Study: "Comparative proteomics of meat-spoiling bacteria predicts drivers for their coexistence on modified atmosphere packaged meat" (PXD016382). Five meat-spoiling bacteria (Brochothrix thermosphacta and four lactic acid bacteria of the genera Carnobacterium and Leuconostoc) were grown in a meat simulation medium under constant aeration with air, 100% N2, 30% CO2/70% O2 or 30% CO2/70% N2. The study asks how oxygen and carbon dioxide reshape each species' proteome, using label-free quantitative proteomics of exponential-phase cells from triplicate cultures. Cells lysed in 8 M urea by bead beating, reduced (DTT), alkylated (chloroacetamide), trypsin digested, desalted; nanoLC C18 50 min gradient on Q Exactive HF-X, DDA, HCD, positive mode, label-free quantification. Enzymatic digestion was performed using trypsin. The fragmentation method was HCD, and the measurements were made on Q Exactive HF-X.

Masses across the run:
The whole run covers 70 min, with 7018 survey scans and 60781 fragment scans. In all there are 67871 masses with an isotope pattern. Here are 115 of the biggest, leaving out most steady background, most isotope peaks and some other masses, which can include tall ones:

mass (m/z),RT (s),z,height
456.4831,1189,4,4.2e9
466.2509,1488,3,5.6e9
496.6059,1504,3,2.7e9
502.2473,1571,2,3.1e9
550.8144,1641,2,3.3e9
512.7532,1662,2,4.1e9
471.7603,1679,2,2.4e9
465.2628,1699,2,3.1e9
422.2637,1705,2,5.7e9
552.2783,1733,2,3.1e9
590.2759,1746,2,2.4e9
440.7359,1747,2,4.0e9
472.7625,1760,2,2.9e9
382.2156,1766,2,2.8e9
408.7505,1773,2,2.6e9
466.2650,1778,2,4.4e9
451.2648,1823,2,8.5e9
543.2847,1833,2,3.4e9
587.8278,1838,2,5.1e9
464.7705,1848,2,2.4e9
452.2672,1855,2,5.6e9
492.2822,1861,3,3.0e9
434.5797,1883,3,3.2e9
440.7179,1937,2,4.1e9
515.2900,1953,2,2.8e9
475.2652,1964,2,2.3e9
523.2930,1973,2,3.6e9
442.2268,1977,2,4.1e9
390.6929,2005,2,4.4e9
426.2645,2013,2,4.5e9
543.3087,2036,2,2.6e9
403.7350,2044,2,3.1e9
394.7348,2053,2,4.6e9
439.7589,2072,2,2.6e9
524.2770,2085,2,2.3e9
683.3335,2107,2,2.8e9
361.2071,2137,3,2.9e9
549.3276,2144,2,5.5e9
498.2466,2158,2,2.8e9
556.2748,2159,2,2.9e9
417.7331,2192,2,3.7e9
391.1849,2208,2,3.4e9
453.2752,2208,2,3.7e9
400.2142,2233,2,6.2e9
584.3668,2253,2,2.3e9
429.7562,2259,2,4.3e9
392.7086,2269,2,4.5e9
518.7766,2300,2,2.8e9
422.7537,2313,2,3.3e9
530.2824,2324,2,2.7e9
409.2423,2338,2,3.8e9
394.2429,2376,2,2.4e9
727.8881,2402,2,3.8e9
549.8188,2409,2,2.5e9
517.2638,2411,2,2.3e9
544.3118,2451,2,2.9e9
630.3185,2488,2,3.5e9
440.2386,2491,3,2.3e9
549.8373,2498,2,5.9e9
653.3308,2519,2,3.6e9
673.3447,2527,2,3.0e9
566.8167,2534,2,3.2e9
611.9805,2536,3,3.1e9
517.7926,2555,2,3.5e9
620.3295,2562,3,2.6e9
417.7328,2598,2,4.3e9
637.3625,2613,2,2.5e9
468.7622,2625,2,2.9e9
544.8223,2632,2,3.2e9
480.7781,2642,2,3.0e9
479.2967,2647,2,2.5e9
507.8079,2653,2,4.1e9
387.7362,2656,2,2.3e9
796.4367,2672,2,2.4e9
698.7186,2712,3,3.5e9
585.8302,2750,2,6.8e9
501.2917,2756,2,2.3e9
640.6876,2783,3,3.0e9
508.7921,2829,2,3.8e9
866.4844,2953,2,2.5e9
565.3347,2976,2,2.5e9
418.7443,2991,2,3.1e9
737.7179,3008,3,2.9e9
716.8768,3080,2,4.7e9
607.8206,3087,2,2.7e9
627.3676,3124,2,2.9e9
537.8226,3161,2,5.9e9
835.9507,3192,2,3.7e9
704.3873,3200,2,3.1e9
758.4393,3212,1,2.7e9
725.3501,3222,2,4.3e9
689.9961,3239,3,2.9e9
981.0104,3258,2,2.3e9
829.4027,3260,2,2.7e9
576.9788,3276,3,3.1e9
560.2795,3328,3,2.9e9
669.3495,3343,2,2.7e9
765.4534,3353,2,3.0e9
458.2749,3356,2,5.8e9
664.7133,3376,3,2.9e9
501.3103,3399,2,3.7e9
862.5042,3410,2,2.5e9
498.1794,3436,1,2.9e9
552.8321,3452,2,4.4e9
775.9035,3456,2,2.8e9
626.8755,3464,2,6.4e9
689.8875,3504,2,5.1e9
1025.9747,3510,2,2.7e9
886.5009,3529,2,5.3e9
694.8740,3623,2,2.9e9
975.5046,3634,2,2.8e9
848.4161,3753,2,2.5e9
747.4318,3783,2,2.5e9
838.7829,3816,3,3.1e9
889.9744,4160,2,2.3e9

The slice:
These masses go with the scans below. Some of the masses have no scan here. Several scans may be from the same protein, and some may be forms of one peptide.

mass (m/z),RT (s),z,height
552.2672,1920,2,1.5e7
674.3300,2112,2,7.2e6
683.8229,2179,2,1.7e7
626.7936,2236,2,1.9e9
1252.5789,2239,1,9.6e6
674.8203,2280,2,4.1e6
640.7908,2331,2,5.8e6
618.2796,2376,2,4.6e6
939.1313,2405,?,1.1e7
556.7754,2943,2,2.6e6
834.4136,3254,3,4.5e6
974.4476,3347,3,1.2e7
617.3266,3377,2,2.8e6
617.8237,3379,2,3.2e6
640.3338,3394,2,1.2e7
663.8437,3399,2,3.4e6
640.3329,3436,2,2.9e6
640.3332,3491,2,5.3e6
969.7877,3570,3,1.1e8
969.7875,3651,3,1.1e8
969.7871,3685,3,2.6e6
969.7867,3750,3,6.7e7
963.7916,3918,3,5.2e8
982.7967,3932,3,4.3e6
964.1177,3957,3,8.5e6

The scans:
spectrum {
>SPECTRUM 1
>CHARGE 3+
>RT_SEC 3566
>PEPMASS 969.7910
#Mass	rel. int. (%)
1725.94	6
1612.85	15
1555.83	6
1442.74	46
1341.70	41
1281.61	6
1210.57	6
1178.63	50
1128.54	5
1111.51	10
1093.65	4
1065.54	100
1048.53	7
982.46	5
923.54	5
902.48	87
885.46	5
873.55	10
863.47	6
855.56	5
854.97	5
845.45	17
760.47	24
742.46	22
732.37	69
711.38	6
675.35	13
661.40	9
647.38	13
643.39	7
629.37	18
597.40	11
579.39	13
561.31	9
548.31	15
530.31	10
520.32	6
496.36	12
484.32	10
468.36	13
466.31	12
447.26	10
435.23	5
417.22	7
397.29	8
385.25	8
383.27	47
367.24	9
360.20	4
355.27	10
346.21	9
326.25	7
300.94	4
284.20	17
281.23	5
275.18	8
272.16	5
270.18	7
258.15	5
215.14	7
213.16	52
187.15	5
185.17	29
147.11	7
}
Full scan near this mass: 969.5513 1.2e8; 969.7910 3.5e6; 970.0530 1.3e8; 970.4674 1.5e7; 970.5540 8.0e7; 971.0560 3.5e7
Top hit: YDSEVERLIDDSEDEDHITLSKNGK (long shot, 25%) / GHEFATVTQNMDMTTLSNYLEEVM[+15.9949]K via the M+2 peak (long shot, 20%)
The evidence is split between these peptides.
Peak labels (best match): y1+ at 147.11; y5-H2O++ at 258.15; y6-NH3+ at 629.37

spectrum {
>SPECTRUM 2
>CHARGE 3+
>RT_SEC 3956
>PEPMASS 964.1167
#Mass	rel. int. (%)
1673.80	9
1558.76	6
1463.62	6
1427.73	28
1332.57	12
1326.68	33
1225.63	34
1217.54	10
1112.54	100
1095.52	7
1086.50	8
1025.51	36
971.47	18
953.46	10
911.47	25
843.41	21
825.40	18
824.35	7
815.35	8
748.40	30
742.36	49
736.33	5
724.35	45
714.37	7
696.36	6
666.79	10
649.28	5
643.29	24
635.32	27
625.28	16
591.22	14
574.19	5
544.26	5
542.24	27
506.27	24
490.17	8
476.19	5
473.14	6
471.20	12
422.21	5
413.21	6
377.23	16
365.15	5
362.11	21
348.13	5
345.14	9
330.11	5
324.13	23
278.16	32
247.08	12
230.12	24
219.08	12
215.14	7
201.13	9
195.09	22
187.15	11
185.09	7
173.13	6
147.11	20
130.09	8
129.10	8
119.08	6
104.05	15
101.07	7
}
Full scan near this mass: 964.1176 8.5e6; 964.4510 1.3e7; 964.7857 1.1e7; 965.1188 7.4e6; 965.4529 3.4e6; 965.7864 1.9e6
Top hit: GHEFATVTQN[+0.9840]MDMTTLSNYLEEVMK (near certain, 99%)
Source protein: Phosphoketolase family protein (KII88_08430, A0AB35G1H8)
Peak labels: y1+ at 147.11; y2+ at 278.16; y3+ at 377.23; y4+ at 506.27; y5+ at 635.32; y6+ at 748.40; y7+ at 911.47; y8+ at 1025.51; y9+ at 1112.54; y10+ at 1225.63; y11+ at 1326.68; y12+ at 1427.73; y12++ at 714.37; y13+ at 1558.76; y14+ at 1673.80; b2+ at 195.09; b3+ at 324.13; b4+ at 471.20; b5+ at 542.24; b6+ at 643.29; b7+ at 742.36; b8+ at 843.41; b8++ at 422.21; b9+ at 971.47; b10+ at 1086.50; b11+ at 1217.54; b12+ at 1332.57; b12++ at 666.79; b13+ at 1463.62; y1-H2O+ at 129.10; y1-NH3+ at 130.09; y9-NH3+ at 1095.52; b6-H2O+ at 625.28; b7-H2O+ at 724.35; b8-H2O+ at 825.40; b8-H2O++ at 413.21; b9-H2O+ at 953.46; b15-H2O++ at 824.35; TV-CO internal at 173.13; TL-CO internal at 187.15; TV internal at 201.13; TL internal at 215.14; N[+0.9840]M-CO internal at 219.08; TQ internal at 230.12; N[+0.9840]M internal at 247.08; DMT-H2O internal at 330.11; TQN[+0.9840] internal at 345.14; DMT internal at 348.13; N[+0.9840]MD internal at 362.11; SNY internal at 365.15; TQN[+0.9840]M internal at 476.19; QN[+0.9840]MD internal at 490.17; imm Q at 101.07; imm M at 104.05

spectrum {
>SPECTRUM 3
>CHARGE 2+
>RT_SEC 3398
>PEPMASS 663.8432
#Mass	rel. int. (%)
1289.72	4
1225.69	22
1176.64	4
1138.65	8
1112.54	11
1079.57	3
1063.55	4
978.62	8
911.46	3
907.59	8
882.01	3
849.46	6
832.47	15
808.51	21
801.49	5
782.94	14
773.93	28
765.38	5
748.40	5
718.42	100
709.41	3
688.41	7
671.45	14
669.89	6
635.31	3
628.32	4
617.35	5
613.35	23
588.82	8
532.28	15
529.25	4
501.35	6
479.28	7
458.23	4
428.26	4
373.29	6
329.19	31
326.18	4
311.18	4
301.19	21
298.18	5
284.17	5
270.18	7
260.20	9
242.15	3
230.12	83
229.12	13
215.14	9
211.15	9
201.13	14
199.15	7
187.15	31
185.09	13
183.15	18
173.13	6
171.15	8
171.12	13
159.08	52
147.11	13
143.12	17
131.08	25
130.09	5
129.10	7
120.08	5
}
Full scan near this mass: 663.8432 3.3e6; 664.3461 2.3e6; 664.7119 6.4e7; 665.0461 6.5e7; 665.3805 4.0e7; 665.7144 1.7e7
Compared with scan 2, this peptide measures about 1563.66 Da lighter. Recurring here: that scan's y1+, y5+, y6+, y7+ and y9+.
Top hit: TLSNYLEEVMK (very likely, 85%)
Source protein: Phosphoketolase family protein (KII88_08430, A0AB35G1H8)
Peak labels: y1+ at 147.11; y5+ at 635.31; y6+ at 748.40; y7+ at 911.46; y9+ at 1112.54; b2+ at 215.14; y1-H2O+ at 129.10; y1-NH3+ at 130.09; b3-H2O+ at 284.17; a2+ at 187.15

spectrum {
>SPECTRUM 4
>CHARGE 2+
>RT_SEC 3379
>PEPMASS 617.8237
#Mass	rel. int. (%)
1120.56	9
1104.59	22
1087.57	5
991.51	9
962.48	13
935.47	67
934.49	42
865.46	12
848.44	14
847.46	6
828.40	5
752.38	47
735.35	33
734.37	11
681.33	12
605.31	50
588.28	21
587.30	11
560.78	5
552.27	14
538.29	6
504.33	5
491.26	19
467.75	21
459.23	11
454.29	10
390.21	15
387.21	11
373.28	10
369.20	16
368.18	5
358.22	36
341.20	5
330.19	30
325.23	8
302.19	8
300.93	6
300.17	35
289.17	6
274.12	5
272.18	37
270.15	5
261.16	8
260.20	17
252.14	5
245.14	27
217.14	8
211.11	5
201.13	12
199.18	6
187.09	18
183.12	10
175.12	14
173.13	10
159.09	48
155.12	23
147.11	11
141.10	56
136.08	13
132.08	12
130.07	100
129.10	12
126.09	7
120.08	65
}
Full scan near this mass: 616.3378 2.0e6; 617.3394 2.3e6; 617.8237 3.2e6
Top hit: unknown

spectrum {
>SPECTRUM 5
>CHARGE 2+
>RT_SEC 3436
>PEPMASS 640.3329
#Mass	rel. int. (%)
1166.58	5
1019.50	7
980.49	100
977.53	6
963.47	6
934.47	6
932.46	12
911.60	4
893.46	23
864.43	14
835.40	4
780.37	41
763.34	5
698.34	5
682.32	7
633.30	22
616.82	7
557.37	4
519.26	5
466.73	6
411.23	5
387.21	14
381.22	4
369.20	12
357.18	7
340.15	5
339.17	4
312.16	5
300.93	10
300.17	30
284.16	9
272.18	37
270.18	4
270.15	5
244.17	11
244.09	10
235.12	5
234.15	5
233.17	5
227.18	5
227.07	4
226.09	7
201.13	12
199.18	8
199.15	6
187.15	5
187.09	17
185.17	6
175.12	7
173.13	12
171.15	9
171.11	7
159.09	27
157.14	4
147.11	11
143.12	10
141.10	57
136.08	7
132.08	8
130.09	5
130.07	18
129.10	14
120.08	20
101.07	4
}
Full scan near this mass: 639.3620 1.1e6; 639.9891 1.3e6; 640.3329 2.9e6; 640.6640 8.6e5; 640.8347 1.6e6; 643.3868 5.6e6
Top hit: LWSLFNTT[+27.9949]NR (toss-up, 45%) / LWSLFNT[+27.9949]TNR (toss-up, 45%)
The peaks do not settle the modification site.
Source protein: Phosphoketolase family protein (KII88_08430, A0AB35G1H8)
Peak labels (best match): y1+ at 175.12; y4+ at 519.26; y5+ at 633.30; y6+ at 780.37; y7+ at 893.46; y8+ at 980.49; y9+ at 1166.58; b2+ at 300.17; b3+ at 387.21; y6-NH3+ at 763.34; y8-NH3+ at 963.47; b3-H2O+ at 369.20; a2+ at 272.18; SL-CO internal at 173.13; SL internal at 201.13; imm F at 120.08; imm W at 159.09

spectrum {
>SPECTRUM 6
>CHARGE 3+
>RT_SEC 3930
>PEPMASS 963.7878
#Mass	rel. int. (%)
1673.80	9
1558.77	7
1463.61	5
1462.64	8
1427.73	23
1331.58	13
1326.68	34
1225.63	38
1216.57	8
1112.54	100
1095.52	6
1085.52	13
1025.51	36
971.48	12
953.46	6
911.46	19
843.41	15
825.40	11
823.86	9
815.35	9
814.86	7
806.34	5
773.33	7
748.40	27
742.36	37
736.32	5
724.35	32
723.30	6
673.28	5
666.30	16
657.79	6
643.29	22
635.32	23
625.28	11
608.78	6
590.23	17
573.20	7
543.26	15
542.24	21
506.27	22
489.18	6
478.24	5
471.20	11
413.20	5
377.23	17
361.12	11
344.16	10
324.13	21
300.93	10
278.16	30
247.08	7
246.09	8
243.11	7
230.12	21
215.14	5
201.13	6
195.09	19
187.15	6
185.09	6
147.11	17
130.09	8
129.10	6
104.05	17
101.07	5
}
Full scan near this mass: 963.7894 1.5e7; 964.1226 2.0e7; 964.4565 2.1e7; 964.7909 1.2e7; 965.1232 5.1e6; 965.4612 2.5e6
Against scan 2, this peptide measures about 0.99 Da lighter. Shared peaks include that scan's y7+, y8+, y9+, y10+, y11+, y12+, y13+ and y14+. Moved by the same mass, divided by the ion's charge: that scan's b10+ to 1085.52, b12+ to 1331.58, b12++ to 666.30.
Top hit: GHEFATVTQNMDMTTLSNYLEEVMK (near certain, 99%)
Source protein: Phosphoketolase family protein (KII88_08430, A0AB35G1H8)
Peak labels: y1+ at 147.11; y2+ at 278.16; y3+ at 377.23; y4+ at 506.27; y5+ at 635.32; y6+ at 748.40; y7+ at 911.46; y8+ at 1025.51; y9+ at 1112.54; y10+ at 1225.63; y11+ at 1326.68; y12+ at 1427.73; y13+ at 1558.77; y14+ at 1673.80; b2+ at 195.09; b3+ at 324.13; b4+ at 471.20; b5+ at 542.24; b6+ at 643.29; b7+ at 742.36; b8+ at 843.41; b9+ at 971.48; b10+ at 1085.52; b10++ at 543.26; b11++ at 608.78; b12+ at 1331.58; b12++ at 666.30; y1-H2O+ at 129.10; y1-NH3+ at 130.09; y9-NH3+ at 1095.52; b6-H2O+ at 625.28; b7-H2O+ at 724.35; b8-H2O+ at 825.40; b8-H2O++ at 413.20; b9-H2O+ at 953.46; b12-NH3++ at 657.79; b13-NH3++ at 723.30; b14-H2O++ at 773.33; b15-H2O++ at 823.86; TL-CO internal at 187.15; TV internal at 201.13; TL internal at 215.14; TQ internal at 230.12; QN internal at 243.11; NM internal at 246.09; MD internal at 247.08; TQN internal at 344.16; NMD internal at 361.12; LSNY internal at 478.24; QNMD internal at 489.18; imm Q at 101.07; imm M at 104.05

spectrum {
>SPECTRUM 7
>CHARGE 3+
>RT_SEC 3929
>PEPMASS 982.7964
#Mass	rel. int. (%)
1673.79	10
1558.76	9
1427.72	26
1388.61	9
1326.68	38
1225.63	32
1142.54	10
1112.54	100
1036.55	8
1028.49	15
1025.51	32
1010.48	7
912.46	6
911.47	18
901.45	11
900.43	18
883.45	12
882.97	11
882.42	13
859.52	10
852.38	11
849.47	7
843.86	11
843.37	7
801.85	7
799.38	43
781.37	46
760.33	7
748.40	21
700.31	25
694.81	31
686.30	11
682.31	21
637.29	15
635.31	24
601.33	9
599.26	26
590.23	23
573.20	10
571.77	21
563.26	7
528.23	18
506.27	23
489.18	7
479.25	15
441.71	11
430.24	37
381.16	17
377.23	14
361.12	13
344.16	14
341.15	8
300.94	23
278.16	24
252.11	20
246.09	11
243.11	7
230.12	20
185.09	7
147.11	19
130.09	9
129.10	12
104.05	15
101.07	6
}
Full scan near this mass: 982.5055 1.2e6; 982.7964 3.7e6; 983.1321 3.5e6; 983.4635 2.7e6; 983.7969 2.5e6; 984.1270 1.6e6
Compared with scan 6, the neutral mass is about 57.03 Da heavier. Shared peaks include scan 6's y7+, y8+, y9+, y10+, y11+, y12+, y13+ and y14+. Shifted by that mass: scan 6's b2+ to 252.11, b3+ to 381.16, b4+ to 528.23, b5+ to 599.26, b6+ to 700.31.
Top hit: [+57.0215]-GHEFATVTQNMDMTTLSNYLEEVMK (likely, 65%) / GH[+57.0215]EFATVTQNMDMTTLSNYLEEVMK (long shot, 10%)
The peaks do not settle the modification site.
Source protein: Phosphoketolase family protein (KII88_08430, A0AB35G1H8), if the peptide is right
Peak labels (best match): y1+ at 147.11; y2+ at 278.16; y3+ at 377.23; y4+ at 506.27; y5+ at 635.31; y6+ at 748.40; y7+ at 911.47; y8+ at 1025.51; y9+ at 1112.54; y10+ at 1225.63; y11+ at 1326.68; y12+ at 1427.72; y13+ at 1558.76; y14+ at 1673.79; b2+ at 252.11; b3+ at 381.16; b4+ at 528.23; b5+ at 599.26; b6+ at 700.31; b7+ at 799.38; b8+ at 900.43; b9+ at 1028.49; b10+ at 1142.54; b10++ at 571.77; b11++ at 637.29; b12+ at 1388.61; b12++ at 694.81; b13++ at 760.33; y1-H2O+ at 129.10; y1-NH3+ at 130.09; b6-H2O+ at 682.31; b7-H2O+ at 781.37; b8-H2O+ at 882.42; b8-H2O++ at 441.71; b9-H2O+ at 1010.48; b10-NH3++ at 563.26; b12-NH3++ at 686.30; b14-H2O++ at 801.85; b15-H2O++ at 852.38; TQ internal at 230.12; QN internal at 243.11; NM internal at 246.09; TQN internal at 344.16; NMD internal at 361.12; TVTQ internal at 430.24; QNMD internal at 489.18; imm Q at 101.07; imm M at 104.05

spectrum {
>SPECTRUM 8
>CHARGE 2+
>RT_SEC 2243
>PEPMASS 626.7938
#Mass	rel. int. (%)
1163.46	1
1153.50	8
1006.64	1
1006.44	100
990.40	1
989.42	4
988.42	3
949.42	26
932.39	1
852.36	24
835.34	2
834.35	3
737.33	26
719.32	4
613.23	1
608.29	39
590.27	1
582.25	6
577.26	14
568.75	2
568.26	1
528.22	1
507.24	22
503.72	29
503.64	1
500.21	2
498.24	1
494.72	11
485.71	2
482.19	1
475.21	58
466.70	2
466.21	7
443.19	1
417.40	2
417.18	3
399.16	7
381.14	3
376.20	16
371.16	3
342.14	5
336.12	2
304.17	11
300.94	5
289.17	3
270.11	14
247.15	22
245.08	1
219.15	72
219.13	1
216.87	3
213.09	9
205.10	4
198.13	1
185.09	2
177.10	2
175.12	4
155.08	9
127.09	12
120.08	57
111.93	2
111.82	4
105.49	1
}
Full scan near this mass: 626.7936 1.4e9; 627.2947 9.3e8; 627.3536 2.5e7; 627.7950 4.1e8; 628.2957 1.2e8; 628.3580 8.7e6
Top hit: VFGPDETMSNR (near certain, 99%)
Source protein: Phosphoketolase family protein (KII88_08430, A0AB35G1H8)
Peak labels: y1+ at 175.12; y2+ at 289.17; y3+ at 376.20; y4+ at 507.24; y5+ at 608.29; y6+ at 737.33; y7+ at 852.36; y8+ at 949.42; y8++ at 475.21; y9+ at 1006.44; y9++ at 503.72; y10+ at 1153.50; y10++ at 577.26; b2+ at 247.15; b3+ at 304.17; y6-H2O+ at 719.32; y7-H2O+ at 834.35; y7-NH3+ at 835.34; y8-NH3+ at 932.39; y8-H2O++ at 466.21; y8-NH3++ at 466.70; y9-H2O+ at 988.42; y9-NH3+ at 989.42; y9-H2O++ at 494.72; y10-H2O++ at 568.26; b5-H2O+ at 498.24; a2+ at 219.15; GP-CO internal at 127.09; GP internal at 155.08; FG-CO internal at 177.10; PD-CO internal at 185.09; FG internal at 205.10; PD internal at 213.09; DE internal at 245.08; GPD internal at 270.11; PDE internal at 342.14; GPDE internal at 399.16; FGPD internal at 417.18; PDET internal at 443.19; imm F at 120.08; y10-H2O++ 13C at 568.75

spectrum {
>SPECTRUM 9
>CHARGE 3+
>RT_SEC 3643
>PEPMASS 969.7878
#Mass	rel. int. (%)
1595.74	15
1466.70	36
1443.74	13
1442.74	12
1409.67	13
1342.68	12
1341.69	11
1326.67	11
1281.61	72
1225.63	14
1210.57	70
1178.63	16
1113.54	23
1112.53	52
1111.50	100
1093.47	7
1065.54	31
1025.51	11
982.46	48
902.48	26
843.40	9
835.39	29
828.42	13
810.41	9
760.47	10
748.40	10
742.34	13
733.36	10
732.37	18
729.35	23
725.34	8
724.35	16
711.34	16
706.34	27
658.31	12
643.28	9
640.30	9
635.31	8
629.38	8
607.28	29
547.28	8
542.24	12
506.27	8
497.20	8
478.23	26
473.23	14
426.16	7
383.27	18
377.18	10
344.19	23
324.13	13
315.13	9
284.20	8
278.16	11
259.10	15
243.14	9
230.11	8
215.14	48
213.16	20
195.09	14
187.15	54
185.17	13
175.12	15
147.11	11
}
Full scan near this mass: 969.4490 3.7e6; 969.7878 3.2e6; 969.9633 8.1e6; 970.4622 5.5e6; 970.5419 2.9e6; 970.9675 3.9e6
Top hit: GHEFATVTQNM[+15.9949]DMTTLSNYLEEVMK via the M+2 peak (toss-up, 55%) / GHEFATVTQNMDM[+15.9949]TTLSNYLEEVMK via the M+2 peak (toss-up, 40%)
The peaks do not settle the modification site.
Source protein: Phosphoketolase family protein (KII88_08430, A0AB35G1H8)
Peak labels (best match): y1+ at 147.11; y2+ at 278.16; y4+ at 506.27; y5+ at 635.31; y6+ at 748.40; y8+ at 1025.51; y9+ at 1112.53; y10+ at 1225.63; y11+ at 1326.67; b2+ at 195.09; b3+ at 324.13; b5+ at 542.24; b6+ at 643.28; b8+ at 843.40; b7-H2O+ at 724.35

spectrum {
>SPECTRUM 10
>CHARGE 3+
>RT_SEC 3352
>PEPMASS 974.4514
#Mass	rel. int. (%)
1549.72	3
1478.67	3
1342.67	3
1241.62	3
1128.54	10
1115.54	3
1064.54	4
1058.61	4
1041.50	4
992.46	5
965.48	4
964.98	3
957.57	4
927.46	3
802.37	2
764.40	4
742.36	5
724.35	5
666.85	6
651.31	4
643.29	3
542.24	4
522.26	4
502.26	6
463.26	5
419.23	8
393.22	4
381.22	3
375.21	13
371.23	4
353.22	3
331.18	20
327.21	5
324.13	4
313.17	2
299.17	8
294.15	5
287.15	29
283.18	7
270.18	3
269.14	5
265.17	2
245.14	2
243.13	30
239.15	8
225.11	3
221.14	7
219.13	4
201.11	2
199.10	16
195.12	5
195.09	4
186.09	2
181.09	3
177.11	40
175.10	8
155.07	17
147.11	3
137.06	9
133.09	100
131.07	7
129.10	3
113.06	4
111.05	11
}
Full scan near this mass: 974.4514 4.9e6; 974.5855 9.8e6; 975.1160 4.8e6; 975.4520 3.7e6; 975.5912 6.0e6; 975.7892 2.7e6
Top hit: GHEFATVTQNMDM[+15.9949]TTLSNYLEEVM[+15.9949]K (toss-up, 45%) / GHEFATVTQNM[+15.9949]DMTTLSNYLEEVM[+15.9949]K (toss-up, 45%)
The peaks do not settle the modification site.
Source protein: Phosphoketolase family protein (KII88_08430, A0AB35G1H8)
Peak labels (best match): y1+ at 147.11; y2+ at 294.15; y3+ at 393.22; y4+ at 522.26; y5+ at 651.31; y6+ at 764.40; y7+ at 927.46; y8+ at 1041.50; y9+ at 1128.54; y10+ at 1241.62; y11+ at 1342.67; b2+ at 195.09; b3+ at 324.13; b5+ at 542.24; b6+ at 643.29; b7+ at 742.36; y1-H2O+ at 129.10; y9-CH4SO+ at 1064.54; b7-H2O+ at 724.35

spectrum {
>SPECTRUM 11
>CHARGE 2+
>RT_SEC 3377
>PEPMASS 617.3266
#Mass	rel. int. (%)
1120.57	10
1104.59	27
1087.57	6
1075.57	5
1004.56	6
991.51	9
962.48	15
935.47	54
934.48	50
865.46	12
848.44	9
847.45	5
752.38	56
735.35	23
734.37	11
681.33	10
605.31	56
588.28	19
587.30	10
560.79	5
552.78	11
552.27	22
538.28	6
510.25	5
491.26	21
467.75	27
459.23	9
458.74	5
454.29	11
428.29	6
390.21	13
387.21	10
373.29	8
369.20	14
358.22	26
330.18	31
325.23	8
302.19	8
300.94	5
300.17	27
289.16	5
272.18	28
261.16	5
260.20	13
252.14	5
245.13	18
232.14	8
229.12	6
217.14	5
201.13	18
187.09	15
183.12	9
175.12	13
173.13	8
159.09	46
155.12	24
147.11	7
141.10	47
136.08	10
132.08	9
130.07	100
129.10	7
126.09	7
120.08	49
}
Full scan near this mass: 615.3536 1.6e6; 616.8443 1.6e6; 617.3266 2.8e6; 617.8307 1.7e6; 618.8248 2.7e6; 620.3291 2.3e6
Top hit: LWS[-18.0106]LFNTTNR (very likely, 85%)
Source protein: Phosphoketolase family protein (KII88_08430, A0AB35G1H8)
Peak labels: y1+ at 175.12; y2+ at 289.16; y3+ at 390.21; y4+ at 491.26; y5+ at 605.31; y6+ at 752.38; y7+ at 865.46; y8+ at 934.48; y8++ at 467.75; y9+ at 1120.57; y9++ at 560.79; b2+ at 300.17; b3+ at 369.20; y5-H2O+ at 587.30; y5-NH3+ at 588.28; y6-H2O+ at 734.37; y6-NH3+ at 735.35; y7-H2O+ at 847.45; y7-NH3+ at 848.44; y8-H2O++ at 458.74; y8-NH3++ at 459.23; y9-NH3++ at 552.27; a2+ at 272.18; S[-18.0106]L-CO internal at 155.12; S[-18.0106]L internal at 183.12; LF internal at 261.16; S[-18.0106]LF internal at 330.18; imm F at 120.08; imm W at 159.09

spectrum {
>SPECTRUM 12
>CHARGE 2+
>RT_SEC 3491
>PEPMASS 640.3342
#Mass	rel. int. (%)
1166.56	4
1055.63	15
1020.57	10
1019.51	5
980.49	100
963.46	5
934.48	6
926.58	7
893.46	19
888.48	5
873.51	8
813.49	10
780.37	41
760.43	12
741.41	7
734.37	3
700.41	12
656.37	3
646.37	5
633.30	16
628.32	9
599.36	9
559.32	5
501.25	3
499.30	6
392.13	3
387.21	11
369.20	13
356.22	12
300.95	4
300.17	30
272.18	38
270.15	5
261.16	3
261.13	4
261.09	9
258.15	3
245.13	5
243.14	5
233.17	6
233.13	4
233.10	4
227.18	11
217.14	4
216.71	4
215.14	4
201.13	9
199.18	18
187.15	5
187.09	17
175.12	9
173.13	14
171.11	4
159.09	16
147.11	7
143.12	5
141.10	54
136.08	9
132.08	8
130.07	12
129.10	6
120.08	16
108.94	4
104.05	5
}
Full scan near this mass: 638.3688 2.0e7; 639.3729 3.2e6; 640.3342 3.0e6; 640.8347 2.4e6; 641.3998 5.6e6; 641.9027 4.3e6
Top hit: LWSLFNT[+27.9949]TNR (toss-up, 45%) / LWSLFNTT[+27.9949]NR (toss-up, 45%)
The peaks do not settle the modification site.
Source protein: Phosphoketolase family protein (KII88_08430, A0AB35G1H8)
Peak labels (best match): y1+ at 175.12; y5+ at 633.30; y6+ at 780.37; y7+ at 893.46; y8+ at 980.49; y9+ at 1166.56; b2+ at 300.17; b3+ at 387.21; y4-H2O+ at 501.25; y8-NH3+ at 963.46; b3-H2O+ at 369.20; a2+ at 272.18; SL-CO internal at 173.13; SL internal at 201.13; LF-CO internal at 233.17; LF internal at 261.16; imm F at 120.08; imm W at 159.09

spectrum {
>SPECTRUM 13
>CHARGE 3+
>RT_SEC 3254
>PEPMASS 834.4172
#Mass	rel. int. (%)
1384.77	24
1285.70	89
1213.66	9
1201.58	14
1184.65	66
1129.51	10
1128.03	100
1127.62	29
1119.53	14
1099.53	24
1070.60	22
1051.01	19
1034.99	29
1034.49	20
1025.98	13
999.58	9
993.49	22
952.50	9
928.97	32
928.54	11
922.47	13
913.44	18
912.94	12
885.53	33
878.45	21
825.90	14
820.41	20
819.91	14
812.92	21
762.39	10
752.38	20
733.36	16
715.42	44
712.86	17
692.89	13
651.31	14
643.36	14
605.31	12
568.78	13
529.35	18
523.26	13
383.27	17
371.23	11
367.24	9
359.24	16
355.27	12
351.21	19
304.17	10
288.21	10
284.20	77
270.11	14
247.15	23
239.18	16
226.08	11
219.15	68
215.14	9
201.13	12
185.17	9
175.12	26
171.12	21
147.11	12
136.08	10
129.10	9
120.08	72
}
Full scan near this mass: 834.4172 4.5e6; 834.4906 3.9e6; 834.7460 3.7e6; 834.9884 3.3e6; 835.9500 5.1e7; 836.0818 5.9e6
Relative to scan 8, this peptide measures about 1248.66 Da heavier. Recurring here: that scan's b2+, b3+ and y1+. Shifted by that mass, divided by the ion's charge: that scan's y8++ to 1099.53 (y18++ here), y9++ to 1128.03 (y19++ here), y10++ to 1201.58 (y20++ here).
Top hit: VFGPDETM[+15.9949]SNRLWSLFNTTNR (very likely, 85%)
Source protein: Phosphoketolase family protein (KII88_08430, A0AB35G1H8)
Peak labels: y1+ at 175.12; y5+ at 605.31; y6+ at 752.38; y8+ at 952.50; y14++ at 878.45; y15++ at 928.97; y16++ at 993.49; y17++ at 1051.01; y18++ at 1099.53; y18+++ at 733.36; y19++ at 1128.03; y20++ at 1201.58; b2+ at 247.15; b3+ at 304.17; y19-NH3++ at 1119.53; a2+ at 219.15; GPD internal at 270.11; imm F at 120.08
Likely co-fragmented peptide: VAIVTGGGQGIGEGIALR (2+), giving b2+ at 171.12; b3+ at 284.20; y2+ at 288.21; y3+ at 359.24; b4+ at 383.27; y5+ at 529.35; y7+ at 715.42; y9+ at 885.53; y13+ at 1184.65; y14+ at 1285.70; y15+ at 1384.77

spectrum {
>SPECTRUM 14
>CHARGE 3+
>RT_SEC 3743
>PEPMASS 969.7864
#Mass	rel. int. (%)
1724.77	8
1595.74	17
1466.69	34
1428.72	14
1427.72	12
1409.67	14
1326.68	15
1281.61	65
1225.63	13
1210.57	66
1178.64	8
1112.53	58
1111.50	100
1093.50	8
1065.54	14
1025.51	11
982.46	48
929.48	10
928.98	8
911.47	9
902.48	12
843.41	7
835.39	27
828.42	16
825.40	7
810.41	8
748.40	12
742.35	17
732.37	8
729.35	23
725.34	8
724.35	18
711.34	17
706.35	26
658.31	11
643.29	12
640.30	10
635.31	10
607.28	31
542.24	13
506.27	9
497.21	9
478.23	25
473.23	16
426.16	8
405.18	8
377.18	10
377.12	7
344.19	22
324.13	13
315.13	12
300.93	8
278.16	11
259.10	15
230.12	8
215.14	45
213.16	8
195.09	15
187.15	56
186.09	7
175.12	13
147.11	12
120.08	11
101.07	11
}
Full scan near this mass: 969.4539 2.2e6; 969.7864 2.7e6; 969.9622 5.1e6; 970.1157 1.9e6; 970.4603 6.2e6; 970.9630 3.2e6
Top hit: GHEFATVTQNM[+15.9949]DMTTLSNYLEEVMK via the M+2 peak (toss-up, 55%) / GHEFATVTQNMDM[+15.9949]TTLSNYLEEVMK via the M+2 peak (long shot, 35%) / GHEFATVTQN[+0.9840]M[+15.9949]DMTTLSNYLEEVMK via the M+1 peak (long shot, 5%)
Source protein: Phosphoketolase family protein (KII88_08430, A0AB35G1H8)
Peak labels (best match): y1+ at 147.11; y2+ at 278.16; y4+ at 506.27; y5+ at 635.31; y6+ at 748.40; y7+ at 911.47; y8+ at 1025.51; y9+ at 1112.53; y10+ at 1225.63; y11+ at 1326.68; y12+ at 1427.72; b2+ at 195.09; b3+ at 324.13; b5+ at 542.24; b6+ at 643.29; b7+ at 742.35; b8+ at 843.41; b7-H2O+ at 724.35; b8-H2O+ at 825.40; NM[+15.9949]D internal at 377.12; imm Q at 101.07; imm F at 120.08; y12+ 13C at 1428.72

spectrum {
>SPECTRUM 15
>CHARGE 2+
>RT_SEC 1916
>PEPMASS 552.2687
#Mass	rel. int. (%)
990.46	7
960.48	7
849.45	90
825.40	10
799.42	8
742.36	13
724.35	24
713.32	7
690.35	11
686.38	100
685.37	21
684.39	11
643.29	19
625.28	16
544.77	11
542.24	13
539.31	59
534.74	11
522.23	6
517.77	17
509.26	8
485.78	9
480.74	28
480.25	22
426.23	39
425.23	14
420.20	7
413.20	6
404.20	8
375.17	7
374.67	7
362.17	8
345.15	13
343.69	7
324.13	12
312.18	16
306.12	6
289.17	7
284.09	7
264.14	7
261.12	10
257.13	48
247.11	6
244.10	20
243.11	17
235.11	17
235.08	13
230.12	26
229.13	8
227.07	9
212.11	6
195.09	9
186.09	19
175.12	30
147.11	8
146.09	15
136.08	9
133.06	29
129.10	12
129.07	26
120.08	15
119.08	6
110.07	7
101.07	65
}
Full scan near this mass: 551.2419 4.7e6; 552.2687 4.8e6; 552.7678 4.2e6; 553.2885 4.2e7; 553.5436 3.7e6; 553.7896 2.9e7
Relative to scan 6, the neutral mass is about 1785.82 Da lighter. Shared peaks include that scan's b2+, b3+, b5+, b6+ and b7+.
Top hit: GHEFATVTQN (near certain, 99%)
Source protein: Phosphoketolase family protein (KII88_08430, A0AB35G1H8)
Peak labels: y1+ at 133.06; y2+ at 261.12; y3+ at 362.17; b2+ at 195.09; b3+ at 324.13; b5+ at 542.24; b6+ at 643.29; b7+ at 742.36; y2-H2O+ at 243.11; y2-NH3+ at 244.10; y3-NH3+ at 345.15; b6-H2O+ at 625.28; b7-H2O+ at 724.35; b8-H2O+ at 825.40; b8-H2O++ at 413.20; imm Q at 101.07; imm H at 110.07; imm F at 120.08

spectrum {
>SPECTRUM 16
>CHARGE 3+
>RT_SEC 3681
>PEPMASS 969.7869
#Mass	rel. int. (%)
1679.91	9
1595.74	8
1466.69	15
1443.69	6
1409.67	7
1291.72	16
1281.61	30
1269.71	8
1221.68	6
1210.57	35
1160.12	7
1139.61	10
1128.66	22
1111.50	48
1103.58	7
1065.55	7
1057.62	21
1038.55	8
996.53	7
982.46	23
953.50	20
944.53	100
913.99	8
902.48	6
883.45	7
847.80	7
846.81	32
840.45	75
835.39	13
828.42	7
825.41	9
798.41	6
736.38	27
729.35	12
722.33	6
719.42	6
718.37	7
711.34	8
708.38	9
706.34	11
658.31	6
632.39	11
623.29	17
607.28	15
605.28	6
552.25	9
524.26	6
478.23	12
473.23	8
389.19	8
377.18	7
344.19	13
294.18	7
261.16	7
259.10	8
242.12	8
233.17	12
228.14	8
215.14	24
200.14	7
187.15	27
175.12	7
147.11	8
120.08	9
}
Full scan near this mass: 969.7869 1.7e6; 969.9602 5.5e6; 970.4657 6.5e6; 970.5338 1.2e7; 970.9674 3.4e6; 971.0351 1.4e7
Top hit: no confident match

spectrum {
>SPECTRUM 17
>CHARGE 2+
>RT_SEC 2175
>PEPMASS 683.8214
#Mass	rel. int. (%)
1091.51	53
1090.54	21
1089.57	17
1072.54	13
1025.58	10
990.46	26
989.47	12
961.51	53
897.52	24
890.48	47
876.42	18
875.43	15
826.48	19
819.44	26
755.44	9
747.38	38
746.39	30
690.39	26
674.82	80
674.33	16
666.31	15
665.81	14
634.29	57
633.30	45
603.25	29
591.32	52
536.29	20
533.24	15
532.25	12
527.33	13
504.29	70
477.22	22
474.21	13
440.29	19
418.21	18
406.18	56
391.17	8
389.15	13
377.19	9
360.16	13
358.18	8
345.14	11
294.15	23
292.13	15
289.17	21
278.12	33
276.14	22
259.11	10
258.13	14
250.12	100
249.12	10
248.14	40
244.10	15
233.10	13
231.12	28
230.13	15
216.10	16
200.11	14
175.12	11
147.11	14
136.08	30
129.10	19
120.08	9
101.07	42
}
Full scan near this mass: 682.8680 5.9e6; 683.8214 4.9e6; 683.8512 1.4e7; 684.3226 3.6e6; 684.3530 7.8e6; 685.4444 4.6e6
Top hit: QFTNEITN[+0.9840]ENR (likely, 80%) / QFTN[+0.9840]EITNENR (long shot, 15%)
The peaks do not settle the modification site.
Source protein: Phosphoketolase family protein (KII88_08430, A0AB35G1H8)
Peak labels (best match): y1+ at 175.12; y2+ at 289.17; y3+ at 418.21; y4+ at 533.24; y5+ at 634.29; y6+ at 747.38; y7+ at 876.42; y8+ at 990.46; y9+ at 1091.51; b2+ at 276.14; b3+ at 377.19; b2-H2O+ at 258.13; b2-NH3+ at 259.11; b3-NH3+ at 360.16; b4-NH3+ at 474.21; b5-NH3+ at 603.25; a1+ at 101.07; a2+ at 248.14; p-H2O++ at 674.82; TNE internal at 345.14; imm F at 120.08

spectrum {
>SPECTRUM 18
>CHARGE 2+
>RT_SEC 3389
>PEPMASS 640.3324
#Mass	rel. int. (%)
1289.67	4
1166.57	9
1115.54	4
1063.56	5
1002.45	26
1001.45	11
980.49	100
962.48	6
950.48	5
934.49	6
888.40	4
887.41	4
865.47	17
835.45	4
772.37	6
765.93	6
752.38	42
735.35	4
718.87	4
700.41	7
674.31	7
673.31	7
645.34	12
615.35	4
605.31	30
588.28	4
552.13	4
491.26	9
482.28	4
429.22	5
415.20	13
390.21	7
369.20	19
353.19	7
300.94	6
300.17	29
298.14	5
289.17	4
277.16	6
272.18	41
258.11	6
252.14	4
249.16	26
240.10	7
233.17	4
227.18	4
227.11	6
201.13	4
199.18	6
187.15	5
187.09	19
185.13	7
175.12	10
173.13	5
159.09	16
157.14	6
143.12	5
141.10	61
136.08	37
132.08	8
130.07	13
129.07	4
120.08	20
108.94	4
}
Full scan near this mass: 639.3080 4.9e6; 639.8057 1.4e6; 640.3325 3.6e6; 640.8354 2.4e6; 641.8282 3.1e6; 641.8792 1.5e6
Against scan 11, the neutral mass is about 46.01 Da heavier. Shared peaks include scan 11's b2+, y1+, y2+, y3+, y4+, y5+, y6+ and y7+. Shifted by that mass: that scan's b3+ to 415.20, y8+ to 980.49, y9+ to 1166.57.
Top hit: LWS[+27.9949]LFNTTNR (very likely, 90%)
Source protein: Phosphoketolase family protein (KII88_08430, A0AB35G1H8)
Peak labels: y1+ at 175.12; y2+ at 289.17; y3+ at 390.21; y4+ at 491.26; y5+ at 605.31; y6+ at 752.38; y7+ at 865.47; y8+ at 980.49; y9+ at 1166.57; b2+ at 300.17; b3+ at 415.20; y5-NH3+ at 588.28; y6-NH3+ at 735.35; y8-H2O+ at 962.48; b6-NH3+ at 772.37; a2+ at 272.18; imm F at 120.08; imm W at 159.09

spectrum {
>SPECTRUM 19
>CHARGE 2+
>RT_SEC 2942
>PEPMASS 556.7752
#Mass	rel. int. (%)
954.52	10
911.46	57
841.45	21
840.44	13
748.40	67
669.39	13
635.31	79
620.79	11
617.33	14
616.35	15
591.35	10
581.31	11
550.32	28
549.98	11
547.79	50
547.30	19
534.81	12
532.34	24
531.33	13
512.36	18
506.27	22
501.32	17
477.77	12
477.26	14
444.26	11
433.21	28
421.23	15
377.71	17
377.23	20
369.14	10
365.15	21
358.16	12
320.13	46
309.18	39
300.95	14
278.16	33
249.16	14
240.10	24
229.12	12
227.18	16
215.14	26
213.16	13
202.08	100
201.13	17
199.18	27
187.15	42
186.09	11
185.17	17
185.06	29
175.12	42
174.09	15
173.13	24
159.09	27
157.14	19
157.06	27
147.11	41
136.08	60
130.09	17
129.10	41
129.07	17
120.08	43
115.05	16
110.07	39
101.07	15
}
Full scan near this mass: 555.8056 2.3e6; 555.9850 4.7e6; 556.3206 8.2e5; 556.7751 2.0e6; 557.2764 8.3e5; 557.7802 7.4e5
Against scan 3, the neutral mass is about 214.14 Da lighter. Recurring here: that scan's y1+, y5+, y6+ and y7+.
Top hit: SNYLEEVMK (near certain, 99%)
Source protein: Phosphoketolase family protein (KII88_08430, A0AB35G1H8)
Peak labels: y1+ at 147.11; y2+ at 278.16; y3+ at 377.23; y4+ at 506.27; y5+ at 635.31; y6+ at 748.40; y7+ at 911.46; b2+ at 202.08; b3+ at 365.15; y1-H2O+ at 129.10; y1-NH3+ at 130.09; b2-NH3+ at 185.06; a2+ at 174.09; EEV internal at 358.16; imm Y at 136.08

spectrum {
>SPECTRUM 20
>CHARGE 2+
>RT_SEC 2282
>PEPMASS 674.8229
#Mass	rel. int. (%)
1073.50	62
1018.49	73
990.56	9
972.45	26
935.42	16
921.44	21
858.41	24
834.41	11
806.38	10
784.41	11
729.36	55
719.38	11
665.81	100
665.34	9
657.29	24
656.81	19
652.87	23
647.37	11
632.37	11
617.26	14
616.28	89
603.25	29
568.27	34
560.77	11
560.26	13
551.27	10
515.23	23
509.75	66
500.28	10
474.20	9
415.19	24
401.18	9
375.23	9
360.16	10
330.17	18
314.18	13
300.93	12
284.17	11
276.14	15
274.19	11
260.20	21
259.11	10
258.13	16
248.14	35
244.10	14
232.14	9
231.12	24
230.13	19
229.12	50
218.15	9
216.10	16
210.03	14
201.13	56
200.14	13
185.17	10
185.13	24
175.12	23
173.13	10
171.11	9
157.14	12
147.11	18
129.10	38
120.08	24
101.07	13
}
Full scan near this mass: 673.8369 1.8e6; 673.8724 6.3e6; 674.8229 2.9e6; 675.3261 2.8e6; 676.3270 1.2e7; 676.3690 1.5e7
Top hit: QFTNEITNEN[-17.0265]R (toss-up, 50%) / QFTNEITN[-17.0265]ENR (long shot, 25%)
The peaks do not settle the modification site.
Source protein: Phosphoketolase family protein (KII88_08430, A0AB35G1H8), if the peptide is right
Peak labels (best match): y1+ at 175.12; y4+ at 515.23; y5+ at 616.28; y6+ at 729.36; y7+ at 858.41; y8+ at 972.45; y9+ at 1073.50; b2+ at 276.14; b7+ at 834.41; b2-H2O+ at 258.13; b2-NH3+ at 259.11; b3-NH3+ at 360.16; b4-NH3+ at 474.20; b5-NH3+ at 603.25; a1+ at 101.07; a2+ at 248.14; p-H2O++ at 665.81; TN internal at 216.10; NE internal at 244.10; imm F at 120.08

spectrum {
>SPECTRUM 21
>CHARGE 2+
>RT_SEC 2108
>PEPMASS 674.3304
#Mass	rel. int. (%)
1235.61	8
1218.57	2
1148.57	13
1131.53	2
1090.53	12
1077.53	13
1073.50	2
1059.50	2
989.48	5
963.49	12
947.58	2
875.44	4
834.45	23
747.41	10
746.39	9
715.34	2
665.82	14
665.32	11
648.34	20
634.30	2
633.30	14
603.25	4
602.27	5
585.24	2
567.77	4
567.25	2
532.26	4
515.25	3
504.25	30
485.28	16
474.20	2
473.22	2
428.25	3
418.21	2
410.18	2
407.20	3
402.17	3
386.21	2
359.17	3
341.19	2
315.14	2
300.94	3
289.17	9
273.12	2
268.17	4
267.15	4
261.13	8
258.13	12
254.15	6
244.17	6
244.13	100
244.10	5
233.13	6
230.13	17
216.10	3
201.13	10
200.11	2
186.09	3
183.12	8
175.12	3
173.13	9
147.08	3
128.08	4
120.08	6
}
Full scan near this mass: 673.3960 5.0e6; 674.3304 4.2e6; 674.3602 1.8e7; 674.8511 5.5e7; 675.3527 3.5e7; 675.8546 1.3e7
Top hit: no reliable match

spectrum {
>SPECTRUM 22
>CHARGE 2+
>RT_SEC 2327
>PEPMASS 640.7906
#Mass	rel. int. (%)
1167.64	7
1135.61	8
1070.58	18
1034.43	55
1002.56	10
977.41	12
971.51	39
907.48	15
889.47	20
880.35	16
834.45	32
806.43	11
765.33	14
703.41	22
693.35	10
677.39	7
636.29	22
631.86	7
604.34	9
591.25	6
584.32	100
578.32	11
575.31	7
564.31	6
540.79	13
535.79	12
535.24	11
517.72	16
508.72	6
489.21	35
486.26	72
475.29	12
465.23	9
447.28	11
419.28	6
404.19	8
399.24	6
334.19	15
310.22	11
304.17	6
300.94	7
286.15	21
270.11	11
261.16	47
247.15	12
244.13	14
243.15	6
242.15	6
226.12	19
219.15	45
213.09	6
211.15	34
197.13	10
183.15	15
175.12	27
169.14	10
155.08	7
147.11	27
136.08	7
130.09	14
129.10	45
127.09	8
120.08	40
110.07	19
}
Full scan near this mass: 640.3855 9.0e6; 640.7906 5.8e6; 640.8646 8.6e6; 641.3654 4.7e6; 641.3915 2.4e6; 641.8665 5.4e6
Relative to scan 8, the neutral mass is about 27.99 Da heavier. Recurring here: that scan's b2+, b3+ and y1+. Shifted by that mass: that scan's y3+ to 404.19, y4+ to 535.24, y5+ to 636.29, y6+ to 765.33, y7+ to 880.35.
Top hit: VFGPDETMS[+27.9949]NR (very likely, 85%)
Source protein: Phosphoketolase family protein (KII88_08430, A0AB35G1H8)
Peak labels: y1+ at 175.12; y3+ at 404.19; y4+ at 535.24; y5+ at 636.29; y6+ at 765.33; y7+ at 880.35; y8+ at 977.41; y8++ at 489.21; y9+ at 1034.43; y9++ at 517.72; y10++ at 591.25; b2+ at 247.15; b3+ at 304.17; y9-H2O++ at 508.72; a2+ at 219.15; GPD internal at 270.11; imm F at 120.08

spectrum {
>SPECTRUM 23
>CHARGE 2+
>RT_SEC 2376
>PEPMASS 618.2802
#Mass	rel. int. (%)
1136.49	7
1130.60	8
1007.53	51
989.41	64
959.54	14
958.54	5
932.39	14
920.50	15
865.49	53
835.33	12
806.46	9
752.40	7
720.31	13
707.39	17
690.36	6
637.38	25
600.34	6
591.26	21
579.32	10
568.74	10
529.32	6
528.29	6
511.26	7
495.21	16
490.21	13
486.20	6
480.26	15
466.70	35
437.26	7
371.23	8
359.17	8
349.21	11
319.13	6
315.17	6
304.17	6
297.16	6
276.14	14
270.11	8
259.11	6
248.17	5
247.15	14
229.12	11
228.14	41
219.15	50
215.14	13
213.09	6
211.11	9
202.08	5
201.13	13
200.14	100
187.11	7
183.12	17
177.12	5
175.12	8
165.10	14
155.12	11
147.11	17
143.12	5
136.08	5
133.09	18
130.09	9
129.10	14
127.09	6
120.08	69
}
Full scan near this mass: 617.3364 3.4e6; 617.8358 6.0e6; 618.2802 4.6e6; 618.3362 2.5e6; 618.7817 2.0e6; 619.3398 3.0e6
Relative to scan 8, the neutral mass is about 17.03 Da lighter. Shared peaks include that scan's b2+, b3+ and y1+. Shifted by that mass: that scan's y3+ to 359.17, y4+ to 490.21, y5+ to 591.26, y6+ to 720.31, y7+ to 835.33.
Top hit: VFGPDETMSN[-17.0265]R (likely, 70%)
Source protein: Phosphoketolase family protein (KII88_08430, A0AB35G1H8), if the peptide is right
Peak labels: y1+ at 175.12; y3+ at 359.17; y4+ at 490.21; y5+ at 591.26; y6+ at 720.31; y7+ at 835.33; y8+ at 932.39; y8++ at 466.70; y9+ at 989.41; y9++ at 495.21; y10+ at 1136.49; y10++ at 568.74; b2+ at 247.15; b3+ at 304.17; y9-H2O++ at 486.20; a2+ at 219.15; GPD internal at 270.11; imm F at 120.08

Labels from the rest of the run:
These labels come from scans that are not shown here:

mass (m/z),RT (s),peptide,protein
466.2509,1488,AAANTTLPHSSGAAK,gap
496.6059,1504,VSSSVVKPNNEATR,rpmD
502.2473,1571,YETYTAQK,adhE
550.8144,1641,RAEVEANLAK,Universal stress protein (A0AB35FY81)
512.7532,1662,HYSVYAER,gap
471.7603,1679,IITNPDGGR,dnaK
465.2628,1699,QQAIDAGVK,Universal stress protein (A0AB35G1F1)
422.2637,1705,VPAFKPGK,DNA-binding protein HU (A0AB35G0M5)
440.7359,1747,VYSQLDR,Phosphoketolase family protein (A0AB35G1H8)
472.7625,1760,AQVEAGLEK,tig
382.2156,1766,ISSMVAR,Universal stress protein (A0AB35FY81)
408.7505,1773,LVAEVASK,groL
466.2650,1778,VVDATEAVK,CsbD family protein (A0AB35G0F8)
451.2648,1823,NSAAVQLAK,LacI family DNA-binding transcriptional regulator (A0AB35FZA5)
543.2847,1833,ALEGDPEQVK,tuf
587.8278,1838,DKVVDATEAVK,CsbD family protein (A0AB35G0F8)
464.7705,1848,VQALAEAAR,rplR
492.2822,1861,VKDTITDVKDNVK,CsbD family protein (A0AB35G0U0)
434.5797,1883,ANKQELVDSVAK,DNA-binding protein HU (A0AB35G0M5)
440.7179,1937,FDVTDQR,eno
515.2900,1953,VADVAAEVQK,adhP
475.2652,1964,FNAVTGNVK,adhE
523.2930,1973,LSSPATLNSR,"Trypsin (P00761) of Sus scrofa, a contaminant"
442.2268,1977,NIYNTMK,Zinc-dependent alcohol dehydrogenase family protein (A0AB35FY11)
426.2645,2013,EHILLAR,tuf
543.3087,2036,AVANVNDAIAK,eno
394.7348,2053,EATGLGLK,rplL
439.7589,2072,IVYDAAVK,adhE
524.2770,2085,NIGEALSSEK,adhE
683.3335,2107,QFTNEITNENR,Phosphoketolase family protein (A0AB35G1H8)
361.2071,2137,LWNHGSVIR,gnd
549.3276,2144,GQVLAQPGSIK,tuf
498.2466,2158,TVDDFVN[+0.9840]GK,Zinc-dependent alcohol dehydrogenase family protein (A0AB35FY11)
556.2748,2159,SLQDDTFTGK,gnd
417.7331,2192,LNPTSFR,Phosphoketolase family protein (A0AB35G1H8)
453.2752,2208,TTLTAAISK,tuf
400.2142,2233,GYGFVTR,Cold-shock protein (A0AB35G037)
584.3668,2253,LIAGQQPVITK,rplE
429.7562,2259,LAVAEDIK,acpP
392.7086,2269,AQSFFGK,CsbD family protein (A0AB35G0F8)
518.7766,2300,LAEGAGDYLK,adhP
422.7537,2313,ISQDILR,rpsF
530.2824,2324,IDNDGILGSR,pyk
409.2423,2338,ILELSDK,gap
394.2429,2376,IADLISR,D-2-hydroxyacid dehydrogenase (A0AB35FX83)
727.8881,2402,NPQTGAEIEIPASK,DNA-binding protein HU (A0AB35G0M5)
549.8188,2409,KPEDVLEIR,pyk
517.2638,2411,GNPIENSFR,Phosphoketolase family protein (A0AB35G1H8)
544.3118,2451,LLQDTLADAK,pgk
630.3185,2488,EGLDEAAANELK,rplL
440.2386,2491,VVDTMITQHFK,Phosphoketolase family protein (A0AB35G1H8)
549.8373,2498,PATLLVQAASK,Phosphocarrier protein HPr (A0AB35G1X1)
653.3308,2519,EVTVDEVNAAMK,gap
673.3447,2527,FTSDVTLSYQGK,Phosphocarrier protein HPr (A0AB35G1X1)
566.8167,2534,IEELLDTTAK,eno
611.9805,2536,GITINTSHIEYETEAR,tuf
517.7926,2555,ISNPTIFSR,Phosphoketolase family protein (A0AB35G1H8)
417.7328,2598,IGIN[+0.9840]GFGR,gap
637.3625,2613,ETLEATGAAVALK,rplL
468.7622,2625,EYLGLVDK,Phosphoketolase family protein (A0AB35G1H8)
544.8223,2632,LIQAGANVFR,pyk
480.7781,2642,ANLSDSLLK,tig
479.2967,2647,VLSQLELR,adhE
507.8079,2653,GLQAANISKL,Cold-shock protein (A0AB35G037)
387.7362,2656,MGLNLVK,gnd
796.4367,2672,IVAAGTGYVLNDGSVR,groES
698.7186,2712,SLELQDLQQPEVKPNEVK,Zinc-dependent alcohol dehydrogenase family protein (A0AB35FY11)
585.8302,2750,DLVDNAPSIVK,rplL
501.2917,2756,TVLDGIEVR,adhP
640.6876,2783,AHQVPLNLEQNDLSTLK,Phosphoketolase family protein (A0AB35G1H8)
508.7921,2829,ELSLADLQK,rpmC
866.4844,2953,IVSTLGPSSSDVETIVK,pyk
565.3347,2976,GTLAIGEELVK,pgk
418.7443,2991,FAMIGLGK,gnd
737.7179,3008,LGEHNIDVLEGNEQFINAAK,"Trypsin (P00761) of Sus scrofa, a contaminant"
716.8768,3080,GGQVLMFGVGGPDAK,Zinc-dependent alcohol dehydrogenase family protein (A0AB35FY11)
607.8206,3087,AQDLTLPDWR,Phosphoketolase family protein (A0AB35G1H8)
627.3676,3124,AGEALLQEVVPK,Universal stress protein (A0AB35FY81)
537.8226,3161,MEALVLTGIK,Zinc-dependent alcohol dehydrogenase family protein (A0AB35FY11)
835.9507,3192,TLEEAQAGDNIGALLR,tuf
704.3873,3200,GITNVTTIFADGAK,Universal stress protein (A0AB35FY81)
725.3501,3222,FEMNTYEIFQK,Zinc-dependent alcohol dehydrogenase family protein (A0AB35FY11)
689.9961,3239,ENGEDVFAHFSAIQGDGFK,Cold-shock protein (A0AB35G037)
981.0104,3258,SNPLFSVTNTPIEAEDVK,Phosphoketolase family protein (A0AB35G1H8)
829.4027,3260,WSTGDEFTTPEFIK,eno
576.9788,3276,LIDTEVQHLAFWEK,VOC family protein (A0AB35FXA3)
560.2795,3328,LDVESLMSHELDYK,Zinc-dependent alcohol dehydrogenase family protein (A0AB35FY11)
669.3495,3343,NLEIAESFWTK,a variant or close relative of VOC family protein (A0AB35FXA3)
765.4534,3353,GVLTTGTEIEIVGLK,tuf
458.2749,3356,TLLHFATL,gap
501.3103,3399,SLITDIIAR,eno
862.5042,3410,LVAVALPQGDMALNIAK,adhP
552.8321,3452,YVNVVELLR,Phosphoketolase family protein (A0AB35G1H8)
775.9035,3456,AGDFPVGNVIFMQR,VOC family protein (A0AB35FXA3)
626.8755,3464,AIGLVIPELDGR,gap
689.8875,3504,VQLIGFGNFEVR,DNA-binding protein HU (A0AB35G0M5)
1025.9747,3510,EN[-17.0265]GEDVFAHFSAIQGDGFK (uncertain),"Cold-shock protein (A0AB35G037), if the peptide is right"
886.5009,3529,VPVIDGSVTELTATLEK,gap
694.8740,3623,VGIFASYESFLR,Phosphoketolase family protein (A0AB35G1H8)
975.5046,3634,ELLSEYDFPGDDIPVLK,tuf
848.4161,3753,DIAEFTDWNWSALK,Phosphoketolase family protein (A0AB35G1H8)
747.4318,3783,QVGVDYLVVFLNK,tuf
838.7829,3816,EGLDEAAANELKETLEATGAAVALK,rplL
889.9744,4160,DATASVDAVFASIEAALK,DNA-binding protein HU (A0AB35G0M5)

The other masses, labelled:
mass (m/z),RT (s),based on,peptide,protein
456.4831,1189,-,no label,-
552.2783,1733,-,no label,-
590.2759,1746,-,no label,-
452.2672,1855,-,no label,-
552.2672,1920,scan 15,GHEFATVTQN,Phosphoketolase family protein (A0AB35G1H8)
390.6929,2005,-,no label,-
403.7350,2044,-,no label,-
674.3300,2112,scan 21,no label,-
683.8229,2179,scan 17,QFTNEITN[+0.9840]ENR (site uncertain),Phosphoketolase family protein (A0AB35G1H8)
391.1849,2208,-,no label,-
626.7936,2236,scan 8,VFGPDETMSNR,Phosphoketolase family protein (A0AB35G1H8)
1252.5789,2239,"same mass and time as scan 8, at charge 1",VFGPDETMSNR,Phosphoketolase family protein (A0AB35G1H8)
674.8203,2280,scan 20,QFTNEITNEN[-17.0265]R (only a guess),"Phosphoketolase family protein (A0AB35G1H8), if the peptide is right"
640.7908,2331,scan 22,VFGPDETMS[+27.9949]NR,Phosphoketolase family protein (A0AB35G1H8)
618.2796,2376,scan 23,VFGPDETMSN[-17.0265]R (uncertain),"Phosphoketolase family protein (A0AB35G1H8), if the peptide is right"
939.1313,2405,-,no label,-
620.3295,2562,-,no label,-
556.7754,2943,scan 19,SNYLEEVMK,Phosphoketolase family protein (A0AB35G1H8)
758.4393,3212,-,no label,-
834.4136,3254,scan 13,VFGPDETM[+15.9949]SNRLWSLFNTTNR,Phosphoketolase family protein (A0AB35G1H8)
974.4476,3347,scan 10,GHEFATVTQNMDM[+15.9949]TTLSNYLEEVM[+15.9949]K (site uncertain),Phosphoketolase family protein (A0AB35G1H8)
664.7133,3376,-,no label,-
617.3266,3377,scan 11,LWS[-18.0106]LFNTTNR,Phosphoketolase family protein (A0AB35G1H8)
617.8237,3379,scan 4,no label,-
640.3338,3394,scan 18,LWS[+27.9949]LFNTTNR,Phosphoketolase family protein (A0AB35G1H8)
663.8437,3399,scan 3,TLSNYLEEVMK,Phosphoketolase family protein (A0AB35G1H8)
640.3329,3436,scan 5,LWSLFNTT[+27.9949]NR (site uncertain),Phosphoketolase family protein (A0AB35G1H8)
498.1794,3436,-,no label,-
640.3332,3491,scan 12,LWSLFNT[+27.9949]TNR (site uncertain),Phosphoketolase family protein (A0AB35G1H8)
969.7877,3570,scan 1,YDSEVERLIDDSEDEDHITLSKNGK (only a guess),-
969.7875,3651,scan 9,GHEFATVTQNM[+15.9949]DMTTLSNYLEEVMK via the M+2 peak (site uncertain),Phosphoketolase family protein (A0AB35G1H8)
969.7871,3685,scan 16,no label,-
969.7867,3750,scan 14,GHEFATVTQNM[+15.9949]DMTTLSNYLEEVMK via the M+2 peak (modification uncertain),Phosphoketolase family protein (A0AB35G1H8)
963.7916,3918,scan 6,GHEFATVTQNMDMTTLSNYLEEVMK,Phosphoketolase family protein (A0AB35G1H8)
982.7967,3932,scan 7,[+57.0215]-GHEFATVTQNMDMTTLSNYLEEVMK (uncertain),"Phosphoketolase family protein (A0AB35G1H8), if the peptide is right"
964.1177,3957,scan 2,GHEFATVTQN[+0.9840]MDMTTLSNYLEEVMK,Phosphoketolase family protein (A0AB35G1H8)

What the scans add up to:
- Scans 2, 3, 5, 6, 8, 9, 10, 11, 12, 13, 14, 15, 17, 18, 19 and 22: 8 peptides of Phosphoketolase family protein (KII88_08430, A0AB35G1H8). These scans cover residues 392-427 and 435-455 of its 817 residues. Scans 7, 20 and 23 may belong here too.